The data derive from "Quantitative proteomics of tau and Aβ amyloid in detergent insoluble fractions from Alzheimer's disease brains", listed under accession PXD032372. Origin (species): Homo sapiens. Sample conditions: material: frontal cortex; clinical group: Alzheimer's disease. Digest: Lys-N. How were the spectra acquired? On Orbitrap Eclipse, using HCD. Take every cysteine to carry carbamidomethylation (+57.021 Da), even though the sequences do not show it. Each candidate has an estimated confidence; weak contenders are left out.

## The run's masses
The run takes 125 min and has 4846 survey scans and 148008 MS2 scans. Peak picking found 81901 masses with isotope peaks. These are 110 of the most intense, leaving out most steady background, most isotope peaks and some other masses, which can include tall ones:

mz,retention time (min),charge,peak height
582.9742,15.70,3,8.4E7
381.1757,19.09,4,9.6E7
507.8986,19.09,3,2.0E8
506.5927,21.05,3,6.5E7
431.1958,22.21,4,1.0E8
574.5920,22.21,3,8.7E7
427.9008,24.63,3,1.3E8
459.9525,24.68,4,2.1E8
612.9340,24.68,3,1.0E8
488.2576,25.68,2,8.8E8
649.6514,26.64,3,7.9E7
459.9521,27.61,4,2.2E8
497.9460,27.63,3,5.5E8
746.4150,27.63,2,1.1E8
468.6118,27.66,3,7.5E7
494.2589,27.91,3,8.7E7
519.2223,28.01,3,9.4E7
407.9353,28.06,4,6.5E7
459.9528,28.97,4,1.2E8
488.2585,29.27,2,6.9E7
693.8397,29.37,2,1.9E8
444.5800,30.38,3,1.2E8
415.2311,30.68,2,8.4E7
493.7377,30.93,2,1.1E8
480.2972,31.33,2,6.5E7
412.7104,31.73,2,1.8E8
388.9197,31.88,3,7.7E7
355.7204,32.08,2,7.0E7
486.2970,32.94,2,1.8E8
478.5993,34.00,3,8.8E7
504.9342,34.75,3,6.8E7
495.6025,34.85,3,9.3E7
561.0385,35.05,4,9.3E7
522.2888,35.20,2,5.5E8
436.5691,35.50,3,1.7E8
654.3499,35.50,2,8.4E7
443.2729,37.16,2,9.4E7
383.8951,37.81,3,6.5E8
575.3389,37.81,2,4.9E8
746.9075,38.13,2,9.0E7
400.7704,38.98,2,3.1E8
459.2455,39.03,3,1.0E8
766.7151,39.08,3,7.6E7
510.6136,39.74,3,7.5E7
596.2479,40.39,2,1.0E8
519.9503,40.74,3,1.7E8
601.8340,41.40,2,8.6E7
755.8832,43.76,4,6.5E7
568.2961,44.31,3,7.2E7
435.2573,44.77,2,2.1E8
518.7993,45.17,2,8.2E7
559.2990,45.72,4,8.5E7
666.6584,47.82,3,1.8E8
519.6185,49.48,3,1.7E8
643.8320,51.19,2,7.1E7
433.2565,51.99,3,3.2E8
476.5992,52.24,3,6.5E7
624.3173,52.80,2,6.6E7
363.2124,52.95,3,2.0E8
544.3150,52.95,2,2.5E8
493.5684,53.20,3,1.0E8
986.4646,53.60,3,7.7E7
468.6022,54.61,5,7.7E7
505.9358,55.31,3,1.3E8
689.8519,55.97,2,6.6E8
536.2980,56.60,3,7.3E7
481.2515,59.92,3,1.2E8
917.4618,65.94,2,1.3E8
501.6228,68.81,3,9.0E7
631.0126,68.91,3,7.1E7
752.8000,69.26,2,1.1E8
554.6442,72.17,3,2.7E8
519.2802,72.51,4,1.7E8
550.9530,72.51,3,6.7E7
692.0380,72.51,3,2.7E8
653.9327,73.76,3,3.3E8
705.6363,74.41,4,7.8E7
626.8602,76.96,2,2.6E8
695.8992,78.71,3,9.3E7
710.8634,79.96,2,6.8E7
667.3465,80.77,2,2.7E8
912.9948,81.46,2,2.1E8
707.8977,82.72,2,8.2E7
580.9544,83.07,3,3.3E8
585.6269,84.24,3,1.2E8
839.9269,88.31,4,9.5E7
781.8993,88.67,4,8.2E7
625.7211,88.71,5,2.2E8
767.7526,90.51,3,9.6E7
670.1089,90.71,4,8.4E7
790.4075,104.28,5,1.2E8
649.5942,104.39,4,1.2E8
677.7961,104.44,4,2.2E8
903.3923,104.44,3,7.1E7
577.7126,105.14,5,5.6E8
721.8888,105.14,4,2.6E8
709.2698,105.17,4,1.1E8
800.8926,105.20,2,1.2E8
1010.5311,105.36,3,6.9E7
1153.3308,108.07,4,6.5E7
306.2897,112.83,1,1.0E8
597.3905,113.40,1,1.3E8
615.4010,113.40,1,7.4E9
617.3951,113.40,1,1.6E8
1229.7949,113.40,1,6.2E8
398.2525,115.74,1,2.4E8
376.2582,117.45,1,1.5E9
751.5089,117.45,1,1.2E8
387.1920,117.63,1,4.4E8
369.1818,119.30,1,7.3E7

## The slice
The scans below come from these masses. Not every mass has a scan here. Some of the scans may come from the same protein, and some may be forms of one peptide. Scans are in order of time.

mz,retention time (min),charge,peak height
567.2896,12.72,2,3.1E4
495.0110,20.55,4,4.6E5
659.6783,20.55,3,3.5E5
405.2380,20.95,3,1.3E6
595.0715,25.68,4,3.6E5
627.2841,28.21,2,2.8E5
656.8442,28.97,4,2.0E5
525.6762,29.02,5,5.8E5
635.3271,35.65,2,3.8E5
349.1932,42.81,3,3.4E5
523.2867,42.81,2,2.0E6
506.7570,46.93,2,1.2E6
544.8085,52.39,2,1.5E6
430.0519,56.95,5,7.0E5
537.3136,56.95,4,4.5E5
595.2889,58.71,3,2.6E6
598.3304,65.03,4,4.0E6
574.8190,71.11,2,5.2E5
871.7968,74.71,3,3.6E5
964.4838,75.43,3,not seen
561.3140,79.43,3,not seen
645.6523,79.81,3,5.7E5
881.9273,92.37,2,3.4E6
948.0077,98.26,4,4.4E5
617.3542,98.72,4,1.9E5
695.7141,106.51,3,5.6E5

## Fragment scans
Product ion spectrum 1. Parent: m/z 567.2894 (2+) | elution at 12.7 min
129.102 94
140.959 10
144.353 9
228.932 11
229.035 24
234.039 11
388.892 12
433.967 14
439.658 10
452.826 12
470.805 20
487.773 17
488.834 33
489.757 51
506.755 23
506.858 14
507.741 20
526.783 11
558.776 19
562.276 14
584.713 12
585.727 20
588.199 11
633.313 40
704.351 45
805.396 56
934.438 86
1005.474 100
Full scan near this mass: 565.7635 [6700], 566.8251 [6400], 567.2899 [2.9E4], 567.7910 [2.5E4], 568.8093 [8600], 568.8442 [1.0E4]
Fragment ions: 558.776 = precursor-NH3²⁺, 562.276 = y4, 633.313 = y5, 704.351 = y6, 805.396 = y7, 934.438 = y8, 1005.474 = y9
Best candidate: KAETAANRIC
Confidence: 0.99
Lower-ranked matches: none
From: Alpha-actinin-1 (ACTN1, P12814) (or a close relative)

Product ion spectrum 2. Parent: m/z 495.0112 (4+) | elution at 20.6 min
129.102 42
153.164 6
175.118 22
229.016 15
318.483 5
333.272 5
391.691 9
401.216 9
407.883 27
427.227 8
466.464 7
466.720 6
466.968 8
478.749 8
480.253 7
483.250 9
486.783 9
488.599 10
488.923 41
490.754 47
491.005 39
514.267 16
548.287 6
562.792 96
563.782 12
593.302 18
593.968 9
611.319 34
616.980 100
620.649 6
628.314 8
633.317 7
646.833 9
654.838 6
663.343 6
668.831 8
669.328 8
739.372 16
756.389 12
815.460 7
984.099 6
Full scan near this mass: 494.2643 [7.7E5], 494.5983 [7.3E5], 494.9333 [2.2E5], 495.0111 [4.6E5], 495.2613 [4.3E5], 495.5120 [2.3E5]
Fragment ions: 175.118 = y1, 401.216 = y3, 407.883 = y12³⁺, 427.227 = b8²⁺, 478.749 = y9²⁺, 490.754 = precursor-NH3⁴⁺, 491.005 = precursor-NH3⁴⁺ M+1, 514.267 = y10²⁺, 562.792 = y11²⁺, 593.302 = y17³⁺, 611.319 = y12²⁺, 616.980 = y18³⁺, 646.833 = y13²⁺, 739.372 = b7-NH3, 756.389 = b7
Best candidate: KAERAEAPPAGAERAAPER
Confidence: 0.99
Lower-ranked matches: none
From: CRACD-like protein (CRACDL, Q6NV74)

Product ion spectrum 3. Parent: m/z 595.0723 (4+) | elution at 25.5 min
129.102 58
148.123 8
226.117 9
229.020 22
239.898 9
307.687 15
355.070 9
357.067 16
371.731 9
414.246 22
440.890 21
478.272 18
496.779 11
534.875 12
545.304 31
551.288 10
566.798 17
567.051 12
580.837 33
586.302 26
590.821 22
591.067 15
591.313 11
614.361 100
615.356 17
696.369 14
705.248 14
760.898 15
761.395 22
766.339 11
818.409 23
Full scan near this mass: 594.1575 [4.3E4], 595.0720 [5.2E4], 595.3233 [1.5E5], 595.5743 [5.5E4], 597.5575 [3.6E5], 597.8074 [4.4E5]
Fragment ions: 226.117 = internal PGA, 307.687 = y6²⁺, 371.731 = y7²⁺, 414.246 = b7²⁺, 478.272 = b8²⁺, 590.821 = precursor-NH3⁴⁺, 591.067 = precursor-NH3⁴⁺ M+1, 591.313 = precursor-NH3⁴⁺ M+2, 614.361 = y6, 696.369 = b12²⁺, 760.898 = b13²⁺, 761.395 = b13²⁺ M+1, 818.409 = b14²⁺
Best candidate: KRRGTLDQPPNQEDKPGARTL
Confidence: 0.90
Lower-ranked matches: none
From: CRACD-like protein (CRACDL, Q6NV74)

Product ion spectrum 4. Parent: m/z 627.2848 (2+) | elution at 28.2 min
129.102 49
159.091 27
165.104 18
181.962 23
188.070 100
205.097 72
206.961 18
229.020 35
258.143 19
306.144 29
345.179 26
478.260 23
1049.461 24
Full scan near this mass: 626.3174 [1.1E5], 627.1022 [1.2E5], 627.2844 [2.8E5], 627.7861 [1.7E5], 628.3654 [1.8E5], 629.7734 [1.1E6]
Fragment ions: 159.091 = immonium W, 205.097 = y1, 258.143 = b2, 306.144 = y2, 345.179 = b3, 1049.461 = b11
Best candidate: KESPSSTGSSTW
Confidence: 0.90
Lower-ranked matches: none
From: CRACD-like protein (CRACDL, Q6NV74)

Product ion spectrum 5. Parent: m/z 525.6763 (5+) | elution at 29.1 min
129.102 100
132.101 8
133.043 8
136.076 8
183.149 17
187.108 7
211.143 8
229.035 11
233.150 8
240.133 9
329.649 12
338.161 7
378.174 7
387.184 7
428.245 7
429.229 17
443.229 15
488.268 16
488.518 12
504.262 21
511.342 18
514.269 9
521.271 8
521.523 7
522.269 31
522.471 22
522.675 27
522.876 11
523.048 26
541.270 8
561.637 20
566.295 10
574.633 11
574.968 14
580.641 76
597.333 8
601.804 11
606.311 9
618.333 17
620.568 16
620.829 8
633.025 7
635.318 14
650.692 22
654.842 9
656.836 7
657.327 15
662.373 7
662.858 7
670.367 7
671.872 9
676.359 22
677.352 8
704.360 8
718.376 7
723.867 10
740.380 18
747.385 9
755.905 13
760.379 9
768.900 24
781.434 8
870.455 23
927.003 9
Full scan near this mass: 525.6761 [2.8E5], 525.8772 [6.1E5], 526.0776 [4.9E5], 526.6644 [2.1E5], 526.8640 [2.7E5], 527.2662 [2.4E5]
Fragment ions: 133.043 = immonium C(cam), 187.108 = y2-NH3, 240.133 = b2-H2O, 329.649 = b5-NH3²⁺, 338.161 = b5²⁺, 378.174 = b6-NH3²⁺, 387.184 = b3, 443.229 = b7²⁺, 522.269 = b9²⁺, 561.637 = y17³⁺, 580.641 = y18³⁺, 606.311 = b11²⁺, 618.333 = y19³⁺, 650.692 = y20³⁺, 662.858 = y13-H2O²⁺, 671.872 = y13²⁺, 747.385 = y15-NH3²⁺, 755.905 = y15²⁺, 870.455 = y18²⁺, 927.003 = y19²⁺
Best candidate: KEEKCPLGTAPALRGTRAPSDQGKG
Confidence: 0.90
Lower-ranked matches: none
From: CRACD-like protein (CRACDL, Q6NV74)

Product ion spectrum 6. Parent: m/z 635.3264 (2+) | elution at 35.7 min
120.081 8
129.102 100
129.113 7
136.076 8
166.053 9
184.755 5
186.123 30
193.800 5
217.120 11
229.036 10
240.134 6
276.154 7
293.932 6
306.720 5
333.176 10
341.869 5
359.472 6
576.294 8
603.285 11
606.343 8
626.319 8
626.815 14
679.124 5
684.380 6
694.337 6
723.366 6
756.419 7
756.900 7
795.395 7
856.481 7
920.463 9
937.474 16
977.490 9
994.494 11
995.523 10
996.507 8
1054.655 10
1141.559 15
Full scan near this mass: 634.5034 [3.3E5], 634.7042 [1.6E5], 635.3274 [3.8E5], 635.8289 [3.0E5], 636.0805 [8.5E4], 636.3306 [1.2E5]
Fragment ions: 120.081 = immonium F, 136.076 = immonium Y, 276.154 = y2, 333.176 = y3, 576.294 = y6, 626.319 = precursor-H2O²⁺, 626.815 = precursor-NH3²⁺, 723.366 = y7, 937.474 = b9, 994.494 = b10, 1141.559 = y11
Best candidate: KPSYAFGSVGKE
Confidence: 0.90
Lower-ranked matches: none
From: Peptidyl-prolyl cis-trans isomerase FKBP4 (FKBP4, Q02790)

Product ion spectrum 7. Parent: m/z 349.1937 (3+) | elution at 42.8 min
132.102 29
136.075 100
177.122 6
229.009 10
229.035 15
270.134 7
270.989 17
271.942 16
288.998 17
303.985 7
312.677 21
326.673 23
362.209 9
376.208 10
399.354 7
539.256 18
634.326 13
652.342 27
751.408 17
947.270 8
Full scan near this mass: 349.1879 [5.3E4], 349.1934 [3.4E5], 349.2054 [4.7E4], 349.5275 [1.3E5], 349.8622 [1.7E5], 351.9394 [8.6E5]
Fragment ions: 132.102 = y1, 136.075 = immonium Y, 270.134 = b5²⁺, 326.673 = b6²⁺, 376.208 = b7²⁺, 539.256 = b5, 634.326 = b6-H2O, 652.342 = b6, 751.408 = b7
Best candidate: KGEHSIVYL
Confidence: 0.99
Lower-ranked matches: none
From: Peptidyl-prolyl cis-trans isomerase FKBP4 (FKBP4, Q02790)

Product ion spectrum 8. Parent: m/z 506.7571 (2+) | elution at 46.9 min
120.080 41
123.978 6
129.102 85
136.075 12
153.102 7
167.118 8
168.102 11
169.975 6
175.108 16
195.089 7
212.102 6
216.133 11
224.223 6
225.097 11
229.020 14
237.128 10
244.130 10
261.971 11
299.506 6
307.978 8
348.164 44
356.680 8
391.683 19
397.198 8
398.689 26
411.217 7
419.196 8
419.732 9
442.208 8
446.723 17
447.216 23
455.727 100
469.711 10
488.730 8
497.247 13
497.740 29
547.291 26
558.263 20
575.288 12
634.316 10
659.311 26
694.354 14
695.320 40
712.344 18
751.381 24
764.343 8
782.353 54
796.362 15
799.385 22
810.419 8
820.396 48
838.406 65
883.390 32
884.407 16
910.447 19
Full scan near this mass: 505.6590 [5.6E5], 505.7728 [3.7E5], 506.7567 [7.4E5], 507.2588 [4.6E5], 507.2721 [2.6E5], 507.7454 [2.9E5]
Fragment ions: 120.080 = immonium F, 136.075 = immonium Y, 175.108 = y2, 244.130 = y3-H2O, 547.291 = b5, 694.354 = b6, 751.381 = b7, 810.419 = a8, 820.396 = b8-H2O, 838.406 = b8, 884.407 = y9
Best candidate: KPSYAFGSVG
Confidence: 0.99
Lower-ranked matches: none
From: Peptidyl-prolyl cis-trans isomerase FKBP4 (FKBP4, Q02790)

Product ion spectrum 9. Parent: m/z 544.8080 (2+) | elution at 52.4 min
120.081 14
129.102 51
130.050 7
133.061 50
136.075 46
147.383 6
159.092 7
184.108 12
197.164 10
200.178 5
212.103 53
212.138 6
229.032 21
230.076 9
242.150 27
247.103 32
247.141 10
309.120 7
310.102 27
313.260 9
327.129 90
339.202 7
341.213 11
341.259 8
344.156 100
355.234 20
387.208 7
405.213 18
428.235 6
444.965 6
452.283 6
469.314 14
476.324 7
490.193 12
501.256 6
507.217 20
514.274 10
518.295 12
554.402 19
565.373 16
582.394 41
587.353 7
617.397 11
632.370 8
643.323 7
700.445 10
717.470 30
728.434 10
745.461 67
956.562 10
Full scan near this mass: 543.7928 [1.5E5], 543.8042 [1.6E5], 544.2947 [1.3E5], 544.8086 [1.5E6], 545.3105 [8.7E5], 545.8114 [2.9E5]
Fragment ions: 133.061 = y1, 136.075 = immonium Y, 184.108 = internal PN-CO, 200.178 = a2, 212.103 = internal PN, 230.076 = y2-NH3, 242.150 = internal LQ, 247.103 = y2, 313.260 = a3, 327.129 = y3-NH3, 341.259 = b3, 344.156 = y3, 355.234 = internal LQL, 405.213 = internal QLY, 452.283 = b4-NH3, 469.314 = b4, 490.193 = y4-NH3, 507.217 = y4, 518.295 = internal LQLY, 554.402 = a5, 565.373 = b5-NH3, 582.394 = b5, 717.470 = a6, 728.434 = b6-NH3, 745.461 = b6, 956.562 = b8
Best candidate: KVLQLYPNN
Confidence: 0.99
Lower-ranked matches: none
From: Peptidyl-prolyl cis-trans isomerase FKBP4 (FKBP4, Q02790)

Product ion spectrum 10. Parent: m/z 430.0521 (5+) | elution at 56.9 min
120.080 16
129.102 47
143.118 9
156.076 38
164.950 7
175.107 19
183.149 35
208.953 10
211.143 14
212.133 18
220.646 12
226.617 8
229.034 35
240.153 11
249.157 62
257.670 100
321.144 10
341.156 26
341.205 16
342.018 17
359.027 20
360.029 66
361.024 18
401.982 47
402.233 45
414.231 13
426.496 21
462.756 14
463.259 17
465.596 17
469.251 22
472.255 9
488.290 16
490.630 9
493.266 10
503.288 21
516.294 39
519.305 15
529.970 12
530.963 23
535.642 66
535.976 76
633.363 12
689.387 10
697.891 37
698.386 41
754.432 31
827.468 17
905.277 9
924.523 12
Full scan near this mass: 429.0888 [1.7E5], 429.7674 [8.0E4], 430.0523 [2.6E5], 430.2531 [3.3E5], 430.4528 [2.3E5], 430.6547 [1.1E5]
Fragment ions: 129.102 = b2²⁺, 156.076 = y1, 226.617 = y4-NH3²⁺, 341.156 = y3, 341.205 = y6²⁺, 414.231 = internal KN[Deamidated]GI, 465.596 = y12³⁺, 469.251 = y4, 503.288 = y13³⁺, 535.642 = y14³⁺, 535.976 = y14³⁺ M+1, 633.363 = y11²⁺, 697.891 = y12²⁺, 754.432 = y13²⁺
Best candidate: KKN[Deamidated]GIPLELRTVDLVKGQH
Confidence: 0.90
Lower-ranked matches: none
From: Glutathione S-transferase theta-2B (GSTT2B, P0CG30) (or a close relative)

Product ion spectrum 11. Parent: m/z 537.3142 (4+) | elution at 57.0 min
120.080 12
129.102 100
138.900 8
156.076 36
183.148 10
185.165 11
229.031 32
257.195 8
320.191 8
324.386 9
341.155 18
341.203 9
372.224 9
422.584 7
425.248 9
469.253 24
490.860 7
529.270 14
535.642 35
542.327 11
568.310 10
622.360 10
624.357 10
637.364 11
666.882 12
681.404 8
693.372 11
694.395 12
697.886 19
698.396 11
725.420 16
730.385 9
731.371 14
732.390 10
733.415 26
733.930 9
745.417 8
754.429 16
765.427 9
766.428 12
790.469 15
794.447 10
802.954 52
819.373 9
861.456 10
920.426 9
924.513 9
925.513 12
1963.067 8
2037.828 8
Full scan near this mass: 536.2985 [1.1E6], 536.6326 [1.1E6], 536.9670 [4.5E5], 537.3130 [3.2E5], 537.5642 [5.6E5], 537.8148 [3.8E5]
The same neutral mass as scan 10, at another charge and at about the same time. The peaks in common include that scan's b2²⁺, y1, y3, y4, y6²⁺, y12²⁺, y13²⁺ and y14³⁺.
Fragment ions: 129.102 = b2²⁺, 156.076 = y1, 257.195 = b2, 320.191 = b6²⁺, 341.155 = y3, 341.203 = y6²⁺, 372.224 = b3, 422.584 = y11³⁺, 469.253 = y4, 535.642 = y14³⁺, 542.327 = b5, 568.310 = y5, 622.360 = b6-NH3, 624.357 = y11-H2O²⁺, 681.404 = y6, 697.886 = y12²⁺, 733.415 = b13²⁺, 745.417 = y13-H2O²⁺, 754.429 = y13²⁺, 794.447 = y14-NH3²⁺, 802.954 = y14²⁺
Best candidate: KKN[Deamidated]GIPLELRTVDLVKGQH
Confidence: 0.98
Lower-ranked matches: none
From: Glutathione S-transferase theta-2B (GSTT2B, P0CG30) (or a close relative)

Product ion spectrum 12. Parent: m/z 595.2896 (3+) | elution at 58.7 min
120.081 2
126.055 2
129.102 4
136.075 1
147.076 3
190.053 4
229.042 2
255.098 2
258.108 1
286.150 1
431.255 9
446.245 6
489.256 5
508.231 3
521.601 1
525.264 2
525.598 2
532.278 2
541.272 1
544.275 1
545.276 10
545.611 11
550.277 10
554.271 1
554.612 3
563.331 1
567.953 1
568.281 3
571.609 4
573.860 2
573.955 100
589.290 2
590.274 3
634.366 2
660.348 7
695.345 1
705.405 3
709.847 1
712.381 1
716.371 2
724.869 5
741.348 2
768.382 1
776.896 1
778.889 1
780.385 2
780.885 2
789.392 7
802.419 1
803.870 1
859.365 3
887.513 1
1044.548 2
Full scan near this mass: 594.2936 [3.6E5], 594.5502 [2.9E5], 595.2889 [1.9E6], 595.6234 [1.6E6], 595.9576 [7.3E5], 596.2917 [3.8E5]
Fragment ions: 120.081 = immonium F, 147.076 = y2, 190.053 = b1, 255.098 = b2-CH4SO, 286.150 = y3-NH3, 431.255 = y8²⁺, 446.245 = y12³⁺, 489.256 = y13³⁺, 532.278 = y14³⁺, 563.331 = y5, 573.955 = precursor-CH4SO³⁺, 589.290 = precursor-H2O³⁺, 634.366 = y6, 660.348 = y12-NH3²⁺, 705.405 = y7, 724.869 = y13-NH3²⁺, 741.348 = b12²⁺, 789.392 = y14-NH3²⁺
Best candidate: [Acetyl]-M[Oxidation]EEGFRDRAAFIRGA
Confidence: 0.99
Lower-ranked matches: none
From: Synaptic vesicle glycoprotein 2A (SV2A, Q7L0J3)

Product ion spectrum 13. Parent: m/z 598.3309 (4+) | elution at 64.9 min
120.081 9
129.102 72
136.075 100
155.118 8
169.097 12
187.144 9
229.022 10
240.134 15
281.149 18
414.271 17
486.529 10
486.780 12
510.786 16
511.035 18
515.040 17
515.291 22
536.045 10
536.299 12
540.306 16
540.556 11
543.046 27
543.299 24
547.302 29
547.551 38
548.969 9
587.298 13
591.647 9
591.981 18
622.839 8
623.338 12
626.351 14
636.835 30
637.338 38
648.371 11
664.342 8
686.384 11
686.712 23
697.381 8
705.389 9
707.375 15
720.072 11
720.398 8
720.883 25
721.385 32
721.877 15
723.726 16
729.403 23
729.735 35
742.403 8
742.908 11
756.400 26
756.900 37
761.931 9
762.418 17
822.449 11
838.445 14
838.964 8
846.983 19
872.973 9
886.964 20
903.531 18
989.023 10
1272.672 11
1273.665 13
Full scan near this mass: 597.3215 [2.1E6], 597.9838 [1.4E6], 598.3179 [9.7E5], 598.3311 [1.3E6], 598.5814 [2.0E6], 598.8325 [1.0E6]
Fragment ions: 414.271 = b4, 626.351 = b6, 648.371 = b18³⁺, 686.384 = b19³⁺, 697.381 = b7, 705.389 = b13²⁺, 729.403 = b20³⁺, 729.735 = b20³⁺ M+1, 761.931 = b14²⁺, 762.418 = b21³⁺, 838.445 = y15-H2O²⁺, 838.964 = y15-NH3²⁺, 846.983 = b16²⁺, 903.531 = b17²⁺, 989.023 = y18²⁺
Best candidate: KATLPDADKERLAILGIHNEVS
Confidence: 0.99
Lower-ranked matches: none
From: Alpha-actinin-1 (ACTN1, P12814)

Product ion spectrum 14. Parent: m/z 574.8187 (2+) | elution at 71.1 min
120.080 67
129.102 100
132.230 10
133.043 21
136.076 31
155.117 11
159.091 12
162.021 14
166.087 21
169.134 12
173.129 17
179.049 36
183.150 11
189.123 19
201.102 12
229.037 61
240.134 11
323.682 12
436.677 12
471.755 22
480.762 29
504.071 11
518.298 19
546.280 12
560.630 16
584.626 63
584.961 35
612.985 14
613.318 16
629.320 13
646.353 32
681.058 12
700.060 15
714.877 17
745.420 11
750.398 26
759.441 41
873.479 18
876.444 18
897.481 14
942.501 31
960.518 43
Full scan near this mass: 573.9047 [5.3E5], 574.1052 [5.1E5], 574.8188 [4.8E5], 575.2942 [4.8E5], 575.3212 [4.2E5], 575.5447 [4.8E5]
Fragment ions: 120.080 = immonium F, 189.123 = y2, 240.134 = b2-H2O, 323.682 = b5²⁺, 471.755 = b8-H2O²⁺, 480.762 = b8²⁺, 518.298 = b4, 629.320 = b5-NH3, 646.353 = b5, 759.441 = b6, 873.479 = b7, 942.501 = b8-H2O, 960.518 = b8
Best candidate: KEFLQINSLG
Confidence: 0.99
Lower-ranked matches: none
From: Glutathione S-transferase theta-2B (GSTT2B, P0CG30) (or a close relative)

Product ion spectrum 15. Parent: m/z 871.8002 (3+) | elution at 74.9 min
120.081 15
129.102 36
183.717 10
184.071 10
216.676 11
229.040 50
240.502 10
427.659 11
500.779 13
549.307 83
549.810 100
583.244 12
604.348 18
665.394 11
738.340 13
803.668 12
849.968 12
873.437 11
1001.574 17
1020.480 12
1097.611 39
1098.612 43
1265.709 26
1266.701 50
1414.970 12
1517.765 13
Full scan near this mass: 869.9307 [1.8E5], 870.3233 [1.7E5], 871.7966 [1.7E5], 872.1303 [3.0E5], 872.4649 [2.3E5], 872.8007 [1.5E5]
Fragment ions: 500.779 = y8²⁺, 549.307 = y9²⁺, 549.810 = y9²⁺ M+1, 604.348 = y5, 665.394 = b7, 1097.611 = y9, 1098.612 = y9 M+1, 1265.709 = y11
Best candidate: KSLPPAATGPGADGQPAPPWITVTRQ
Confidence: 0.60
Lower-ranked matches: none
From: CRACD-like protein (CRACDL, Q6NV74), if the peptide is right

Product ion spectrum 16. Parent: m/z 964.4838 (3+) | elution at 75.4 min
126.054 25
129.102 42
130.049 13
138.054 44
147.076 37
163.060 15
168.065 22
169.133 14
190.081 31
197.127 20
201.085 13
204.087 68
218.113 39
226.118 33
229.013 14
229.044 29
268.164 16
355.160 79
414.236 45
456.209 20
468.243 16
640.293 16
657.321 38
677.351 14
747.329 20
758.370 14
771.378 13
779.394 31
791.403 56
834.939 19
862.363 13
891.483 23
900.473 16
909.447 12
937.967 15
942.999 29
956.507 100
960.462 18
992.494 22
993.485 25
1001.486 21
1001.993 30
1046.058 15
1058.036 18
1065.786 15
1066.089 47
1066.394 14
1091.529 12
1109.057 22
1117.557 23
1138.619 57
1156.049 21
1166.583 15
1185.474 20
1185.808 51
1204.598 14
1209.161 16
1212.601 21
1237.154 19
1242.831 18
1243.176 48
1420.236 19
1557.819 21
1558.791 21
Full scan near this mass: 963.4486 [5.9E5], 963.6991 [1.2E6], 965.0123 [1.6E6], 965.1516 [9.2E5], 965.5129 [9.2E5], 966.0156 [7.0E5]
Fragment ions: 190.081 = y2, 640.293 = y6-NH3, 657.321 = y6, 758.370 = y7, 779.394 = b14²⁺, 909.447 = b16²⁺, 1001.486 = b18-H2O²⁺, 1001.993 = b18-NH3²⁺, 1058.036 = b19-H2O²⁺, 1109.057 = b20-NH3²⁺, 1117.557 = b20²⁺
Best candidate: KIVQTYHVNMAGTNPYTTITPQEING with an M+1 precursor
Confidence: 0.60
Lower-ranked matches: none
From: Alpha-actinin-1 (ACTN1, P12814), if the peptide is right

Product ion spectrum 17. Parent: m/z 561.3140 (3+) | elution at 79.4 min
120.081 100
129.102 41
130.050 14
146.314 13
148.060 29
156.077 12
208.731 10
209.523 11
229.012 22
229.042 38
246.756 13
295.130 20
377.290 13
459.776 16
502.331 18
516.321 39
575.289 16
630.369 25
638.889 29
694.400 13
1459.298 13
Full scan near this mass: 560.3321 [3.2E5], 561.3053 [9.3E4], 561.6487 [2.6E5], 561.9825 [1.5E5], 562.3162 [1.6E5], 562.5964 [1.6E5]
Fragment ions: 120.081 = b3-H2O²⁺, 130.050 = y1-H2O, 148.060 = y1, 295.130 = y2, 459.776 = b9²⁺, 516.321 = b10²⁺, 630.369 = b12²⁺, 694.400 = b13²⁺
Best candidate: KGAPRLPPTLLDQFE
Confidence: 0.90
Lower-ranked matches: none
From: Disks large-associated protein 3 (DLGAP3, O95886)

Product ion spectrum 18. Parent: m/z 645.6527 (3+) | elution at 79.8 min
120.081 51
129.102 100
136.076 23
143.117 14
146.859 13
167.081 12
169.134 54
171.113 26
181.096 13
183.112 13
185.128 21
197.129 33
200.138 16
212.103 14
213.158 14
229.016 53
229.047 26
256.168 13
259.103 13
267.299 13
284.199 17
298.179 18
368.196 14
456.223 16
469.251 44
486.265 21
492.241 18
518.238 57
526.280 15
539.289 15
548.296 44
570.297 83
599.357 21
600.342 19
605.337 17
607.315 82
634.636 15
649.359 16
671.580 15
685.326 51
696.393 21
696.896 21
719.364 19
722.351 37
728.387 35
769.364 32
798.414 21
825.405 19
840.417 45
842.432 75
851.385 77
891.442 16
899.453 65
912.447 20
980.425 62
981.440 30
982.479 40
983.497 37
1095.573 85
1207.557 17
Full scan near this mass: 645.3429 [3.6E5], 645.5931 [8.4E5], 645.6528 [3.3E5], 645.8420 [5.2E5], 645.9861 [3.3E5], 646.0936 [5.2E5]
Fragment ions: 120.081 = b3-H2O²⁺, 171.113 = y2-H2O, 183.112 = b2-NH3, 200.138 = b2, 469.251 = b9-H2O²⁺, 486.265 = b5, 599.357 = b6, 607.315 = y5, 722.351 = y6, 728.387 = b7, 825.405 = b8-NH3, 842.432 = b8, 851.385 = y7, 980.425 = y8, 1207.557 = y10
Best candidate: KAGTQIENIEEDFRDGL
Confidence: 0.99
Lower-ranked matches: none
From: Alpha-actinin-1 (ACTN1, P12814)

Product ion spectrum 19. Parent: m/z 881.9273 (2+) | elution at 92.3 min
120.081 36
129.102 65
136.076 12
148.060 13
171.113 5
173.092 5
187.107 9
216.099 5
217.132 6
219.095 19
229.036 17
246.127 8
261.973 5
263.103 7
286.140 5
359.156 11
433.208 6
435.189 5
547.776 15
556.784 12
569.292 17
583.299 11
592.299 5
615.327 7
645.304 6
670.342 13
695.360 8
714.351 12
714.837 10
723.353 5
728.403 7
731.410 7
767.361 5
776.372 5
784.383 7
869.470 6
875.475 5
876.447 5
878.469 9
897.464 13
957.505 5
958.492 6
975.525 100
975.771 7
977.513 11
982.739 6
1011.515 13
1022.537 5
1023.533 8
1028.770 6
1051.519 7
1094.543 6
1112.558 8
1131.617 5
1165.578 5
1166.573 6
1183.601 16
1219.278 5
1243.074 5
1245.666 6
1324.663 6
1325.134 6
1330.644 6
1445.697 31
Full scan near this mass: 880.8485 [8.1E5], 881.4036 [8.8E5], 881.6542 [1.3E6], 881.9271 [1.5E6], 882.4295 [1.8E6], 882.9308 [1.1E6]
Fragment ions: 120.081 = immonium F, 148.060 = y1, 171.113 = internal VA, 173.092 = internal TA, 216.099 = internal TN, 219.095 = y2, 263.103 = internal FD, 286.140 = internal DVA, 359.156 = b3, 433.208 = internal AFDV, 435.189 = internal TAFD, 547.776 = b10-H2O²⁺, 556.784 = b10²⁺, 569.292 = b5, 583.299 = b11-H2O²⁺, 592.299 = b11²⁺, 670.342 = b6, 714.351 = b13-H2O²⁺, 714.837 = b13-NH3²⁺, 723.353 = b13²⁺, 767.361 = b7-NH3, 784.383 = b7, 869.470 = a8, 897.464 = b8, 1011.515 = b9, 1094.543 = b10-H2O, 1112.558 = b10, 1165.578 = b11-H2O, 1166.573 = b11-NH3, 1183.601 = b11, 1330.644 = b12, 1445.697 = b13
Best candidate: KDDPLTNLNTAFDVAE
Confidence: 0.99
Lower-ranked matches: none
From: Alpha-actinin-1 (ACTN1, P12814)

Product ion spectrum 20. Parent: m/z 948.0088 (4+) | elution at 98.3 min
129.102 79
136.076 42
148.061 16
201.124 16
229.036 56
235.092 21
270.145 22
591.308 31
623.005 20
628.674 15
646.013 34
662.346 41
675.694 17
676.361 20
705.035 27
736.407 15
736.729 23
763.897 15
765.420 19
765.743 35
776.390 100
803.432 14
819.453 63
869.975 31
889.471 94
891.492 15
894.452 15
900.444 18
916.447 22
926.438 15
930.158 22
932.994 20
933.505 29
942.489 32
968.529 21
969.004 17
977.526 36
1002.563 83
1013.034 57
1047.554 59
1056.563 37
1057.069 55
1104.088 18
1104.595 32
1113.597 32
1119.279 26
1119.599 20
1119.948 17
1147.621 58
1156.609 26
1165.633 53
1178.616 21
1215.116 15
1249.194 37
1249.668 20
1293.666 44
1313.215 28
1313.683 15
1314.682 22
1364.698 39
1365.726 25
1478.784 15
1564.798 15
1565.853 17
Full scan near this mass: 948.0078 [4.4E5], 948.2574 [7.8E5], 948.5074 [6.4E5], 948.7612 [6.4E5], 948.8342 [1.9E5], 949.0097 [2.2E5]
Fragment ions: 136.076 = immonium Y, 148.061 = y1, 201.124 = internal VT, 235.092 = y2, 591.308 = y5, 662.346 = y6, 675.694 = b21³⁺, 776.390 = y7, 819.453 = b16²⁺, 869.975 = b17²⁺, 889.471 = y8, 932.994 = b19-H2O²⁺, 968.529 = b20-H2O²⁺, 969.004 = b20-NH3²⁺, 977.526 = b20²⁺, 1002.563 = y9, 1013.034 = b21²⁺, 1047.554 = b22-H2O²⁺, 1056.563 = b22²⁺, 1057.069 = b22²⁺ M+1, 1104.088 = b23-H2O²⁺, 1104.595 = b23-NH3²⁺, 1147.621 = y10-H2O, 1156.609 = b24²⁺, 1165.633 = y10, 1178.616 = b12-H2O, 1293.666 = y11, 1364.698 = y12
Best candidate: KIANPVEGSSGRQVTITGSAASISLAQYLINARLSSE
Confidence: 0.90
Lower-ranked matches: none
From: Poly(rC)-binding protein 1 (PCBP1, Q15365)

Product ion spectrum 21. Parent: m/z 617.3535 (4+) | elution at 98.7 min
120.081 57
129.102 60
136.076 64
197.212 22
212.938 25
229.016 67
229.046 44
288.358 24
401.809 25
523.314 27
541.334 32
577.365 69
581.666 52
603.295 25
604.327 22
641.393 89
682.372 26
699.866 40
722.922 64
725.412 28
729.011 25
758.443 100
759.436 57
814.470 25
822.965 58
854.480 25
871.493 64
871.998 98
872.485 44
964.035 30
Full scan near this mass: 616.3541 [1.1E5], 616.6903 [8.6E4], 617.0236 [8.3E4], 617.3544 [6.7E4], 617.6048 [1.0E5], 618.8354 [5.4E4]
Fragment ions: 136.076 = immonium Y, 541.334 = b5, 577.365 = y10²⁺, 641.393 = y11²⁺, 722.922 = y12²⁺, 725.412 = b7, 758.443 = y13²⁺, 822.965 = y14²⁺, 871.493 = y15²⁺, 871.998 = y15²⁺ M+1
Best candidate: KTLPTPSPEAYQAMLLRIARIP
Confidence: 0.90
Lower-ranked matches: none
From: Glutathione S-transferase theta-2B (GSTT2B, P0CG30) (or a close relative)

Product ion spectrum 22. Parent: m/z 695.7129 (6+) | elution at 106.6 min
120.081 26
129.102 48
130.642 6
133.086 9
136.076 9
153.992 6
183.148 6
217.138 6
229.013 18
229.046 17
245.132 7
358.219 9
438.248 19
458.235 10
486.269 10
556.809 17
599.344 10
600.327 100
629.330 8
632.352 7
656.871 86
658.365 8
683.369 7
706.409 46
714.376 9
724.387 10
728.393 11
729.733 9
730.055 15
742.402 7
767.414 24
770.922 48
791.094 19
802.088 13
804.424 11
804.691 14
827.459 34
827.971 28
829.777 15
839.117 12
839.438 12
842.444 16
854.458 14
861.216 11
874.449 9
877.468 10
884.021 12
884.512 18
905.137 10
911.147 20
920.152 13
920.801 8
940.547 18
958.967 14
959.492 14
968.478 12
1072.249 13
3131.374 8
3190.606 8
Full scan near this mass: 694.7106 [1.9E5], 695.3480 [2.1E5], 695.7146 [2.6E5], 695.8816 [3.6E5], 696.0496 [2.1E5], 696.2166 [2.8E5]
Fragment ions: 120.081 = b3-H2O²⁺, 217.138 = internal LM-CO, 245.132 = internal LM, 438.248 = y12³⁺, 458.235 = y4, 486.269 = b5, 556.809 = y10²⁺, 599.344 = b6, 600.327 = y11²⁺, 656.871 = y12²⁺, 706.409 = y13²⁺, 728.393 = b7, 770.922 = y14²⁺, 827.459 = y15²⁺, 839.117 = b22³⁺, 842.444 = b8, 884.021 = y16²⁺, 940.547 = y17²⁺, 958.967 = b17²⁺
Best candidate: KAGTQIENIEEDFRDGLKLMLLLEVISGERLAKPERG with an M+1 precursor
Confidence: 0.90
Lower-ranked matches: none
From: Alpha-actinin-1 (ACTN1, P12814)

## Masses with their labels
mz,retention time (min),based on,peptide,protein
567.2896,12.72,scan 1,KAETAANRIC,ACTN1 (or a close relative)
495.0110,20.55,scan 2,KAERAEAPPAGAERAAPER,CRACDL
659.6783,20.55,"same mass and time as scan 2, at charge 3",KAERAEAPPAGAERAAPER,CRACDL
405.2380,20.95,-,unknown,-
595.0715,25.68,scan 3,KRRGTLDQPPNQEDKPGARTL,CRACDL
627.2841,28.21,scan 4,KESPSSTGSSTW,CRACDL
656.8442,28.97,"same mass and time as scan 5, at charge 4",KEEKCPLGTAPALRGTRAPSDQGKG,CRACDL
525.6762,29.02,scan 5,KEEKCPLGTAPALRGTRAPSDQGKG,CRACDL
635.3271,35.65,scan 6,KPSYAFGSVGKE,FKBP4
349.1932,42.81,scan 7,KGEHSIVYL,FKBP4
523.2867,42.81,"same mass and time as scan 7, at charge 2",KGEHSIVYL,FKBP4
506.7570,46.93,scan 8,KPSYAFGSVG,FKBP4
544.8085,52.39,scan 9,KVLQLYPNN,FKBP4
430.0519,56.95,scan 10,KKN[Deamidated]GIPLELRTVDLVKGQH,GSTT2B (or a close relative)
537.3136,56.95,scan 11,KKN[Deamidated]GIPLELRTVDLVKGQH,GSTT2B (or a close relative)
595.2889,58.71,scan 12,[Acetyl]-M[Oxidation]EEGFRDRAAFIRGA,SV2A
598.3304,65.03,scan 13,KATLPDADKERLAILGIHNEVS,ACTN1
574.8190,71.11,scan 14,KEFLQINSLG,GSTT2B (or a close relative)
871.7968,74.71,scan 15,KSLPPAATGPGADGQPAPPWITVTRQ (uncertain),"CRACDL, if the peptide is right"
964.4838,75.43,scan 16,KIVQTYHVNMAGTNPYTTITPQEING with an M+1 precursor (uncertain),"ACTN1, if the peptide is right"
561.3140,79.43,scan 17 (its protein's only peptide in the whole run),KGAPRLPPTLLDQFE,DLGAP3 (rests on one peptide)
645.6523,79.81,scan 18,KAGTQIENIEEDFRDGL,ACTN1
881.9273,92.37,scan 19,KDDPLTNLNTAFDVAE,ACTN1
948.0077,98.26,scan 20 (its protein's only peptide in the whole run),KIANPVEGSSGRQVTITGSAASISLAQYLINARLSSE,PCBP1 (rests on one peptide)
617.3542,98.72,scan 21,KTLPTPSPEAYQAMLLRIARIP,GSTT2B (or a close relative)
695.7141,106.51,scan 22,KAGTQIENIEEDFRDGLKLMLLLEVISGERLAKPERG with an M+1 precursor,ACTN1

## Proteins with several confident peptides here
- Scans 1, 13, 18, 19 and 22: 5 peptides of Alpha-actinin-1 (ACTN1, P12814). These scans cover residues 47-83, 198-213, 254-263 and 555-576 of its 892 residues. 1 of the peptides could also come from a close relative. Scan 16 may belong here too.
- Scans 2, 3, 4 and 5: 4 peptides of CRACD-like protein (CRACDL, Q6NV74). These scans cover residues 43-54, 541-559, 724-748 and 833-853 of its 962 residues. Scan 15 may belong here too.
- Scans 6, 7, 8 and 9: 4 peptides of Peptidyl-prolyl cis-trans isomerase FKBP4 (FKBP4, Q02790). These scans cover residues 213-233 and 378-386 of its 459 residues.
- Scans 10, 11, 14 and 21: 3 peptides of Glutathione S-transferase theta-2B (GSTT2B, P0CG30). These scans cover residues 22-40, 43-52 and 223-244 of its 244 residues. Each could also come from a close relative.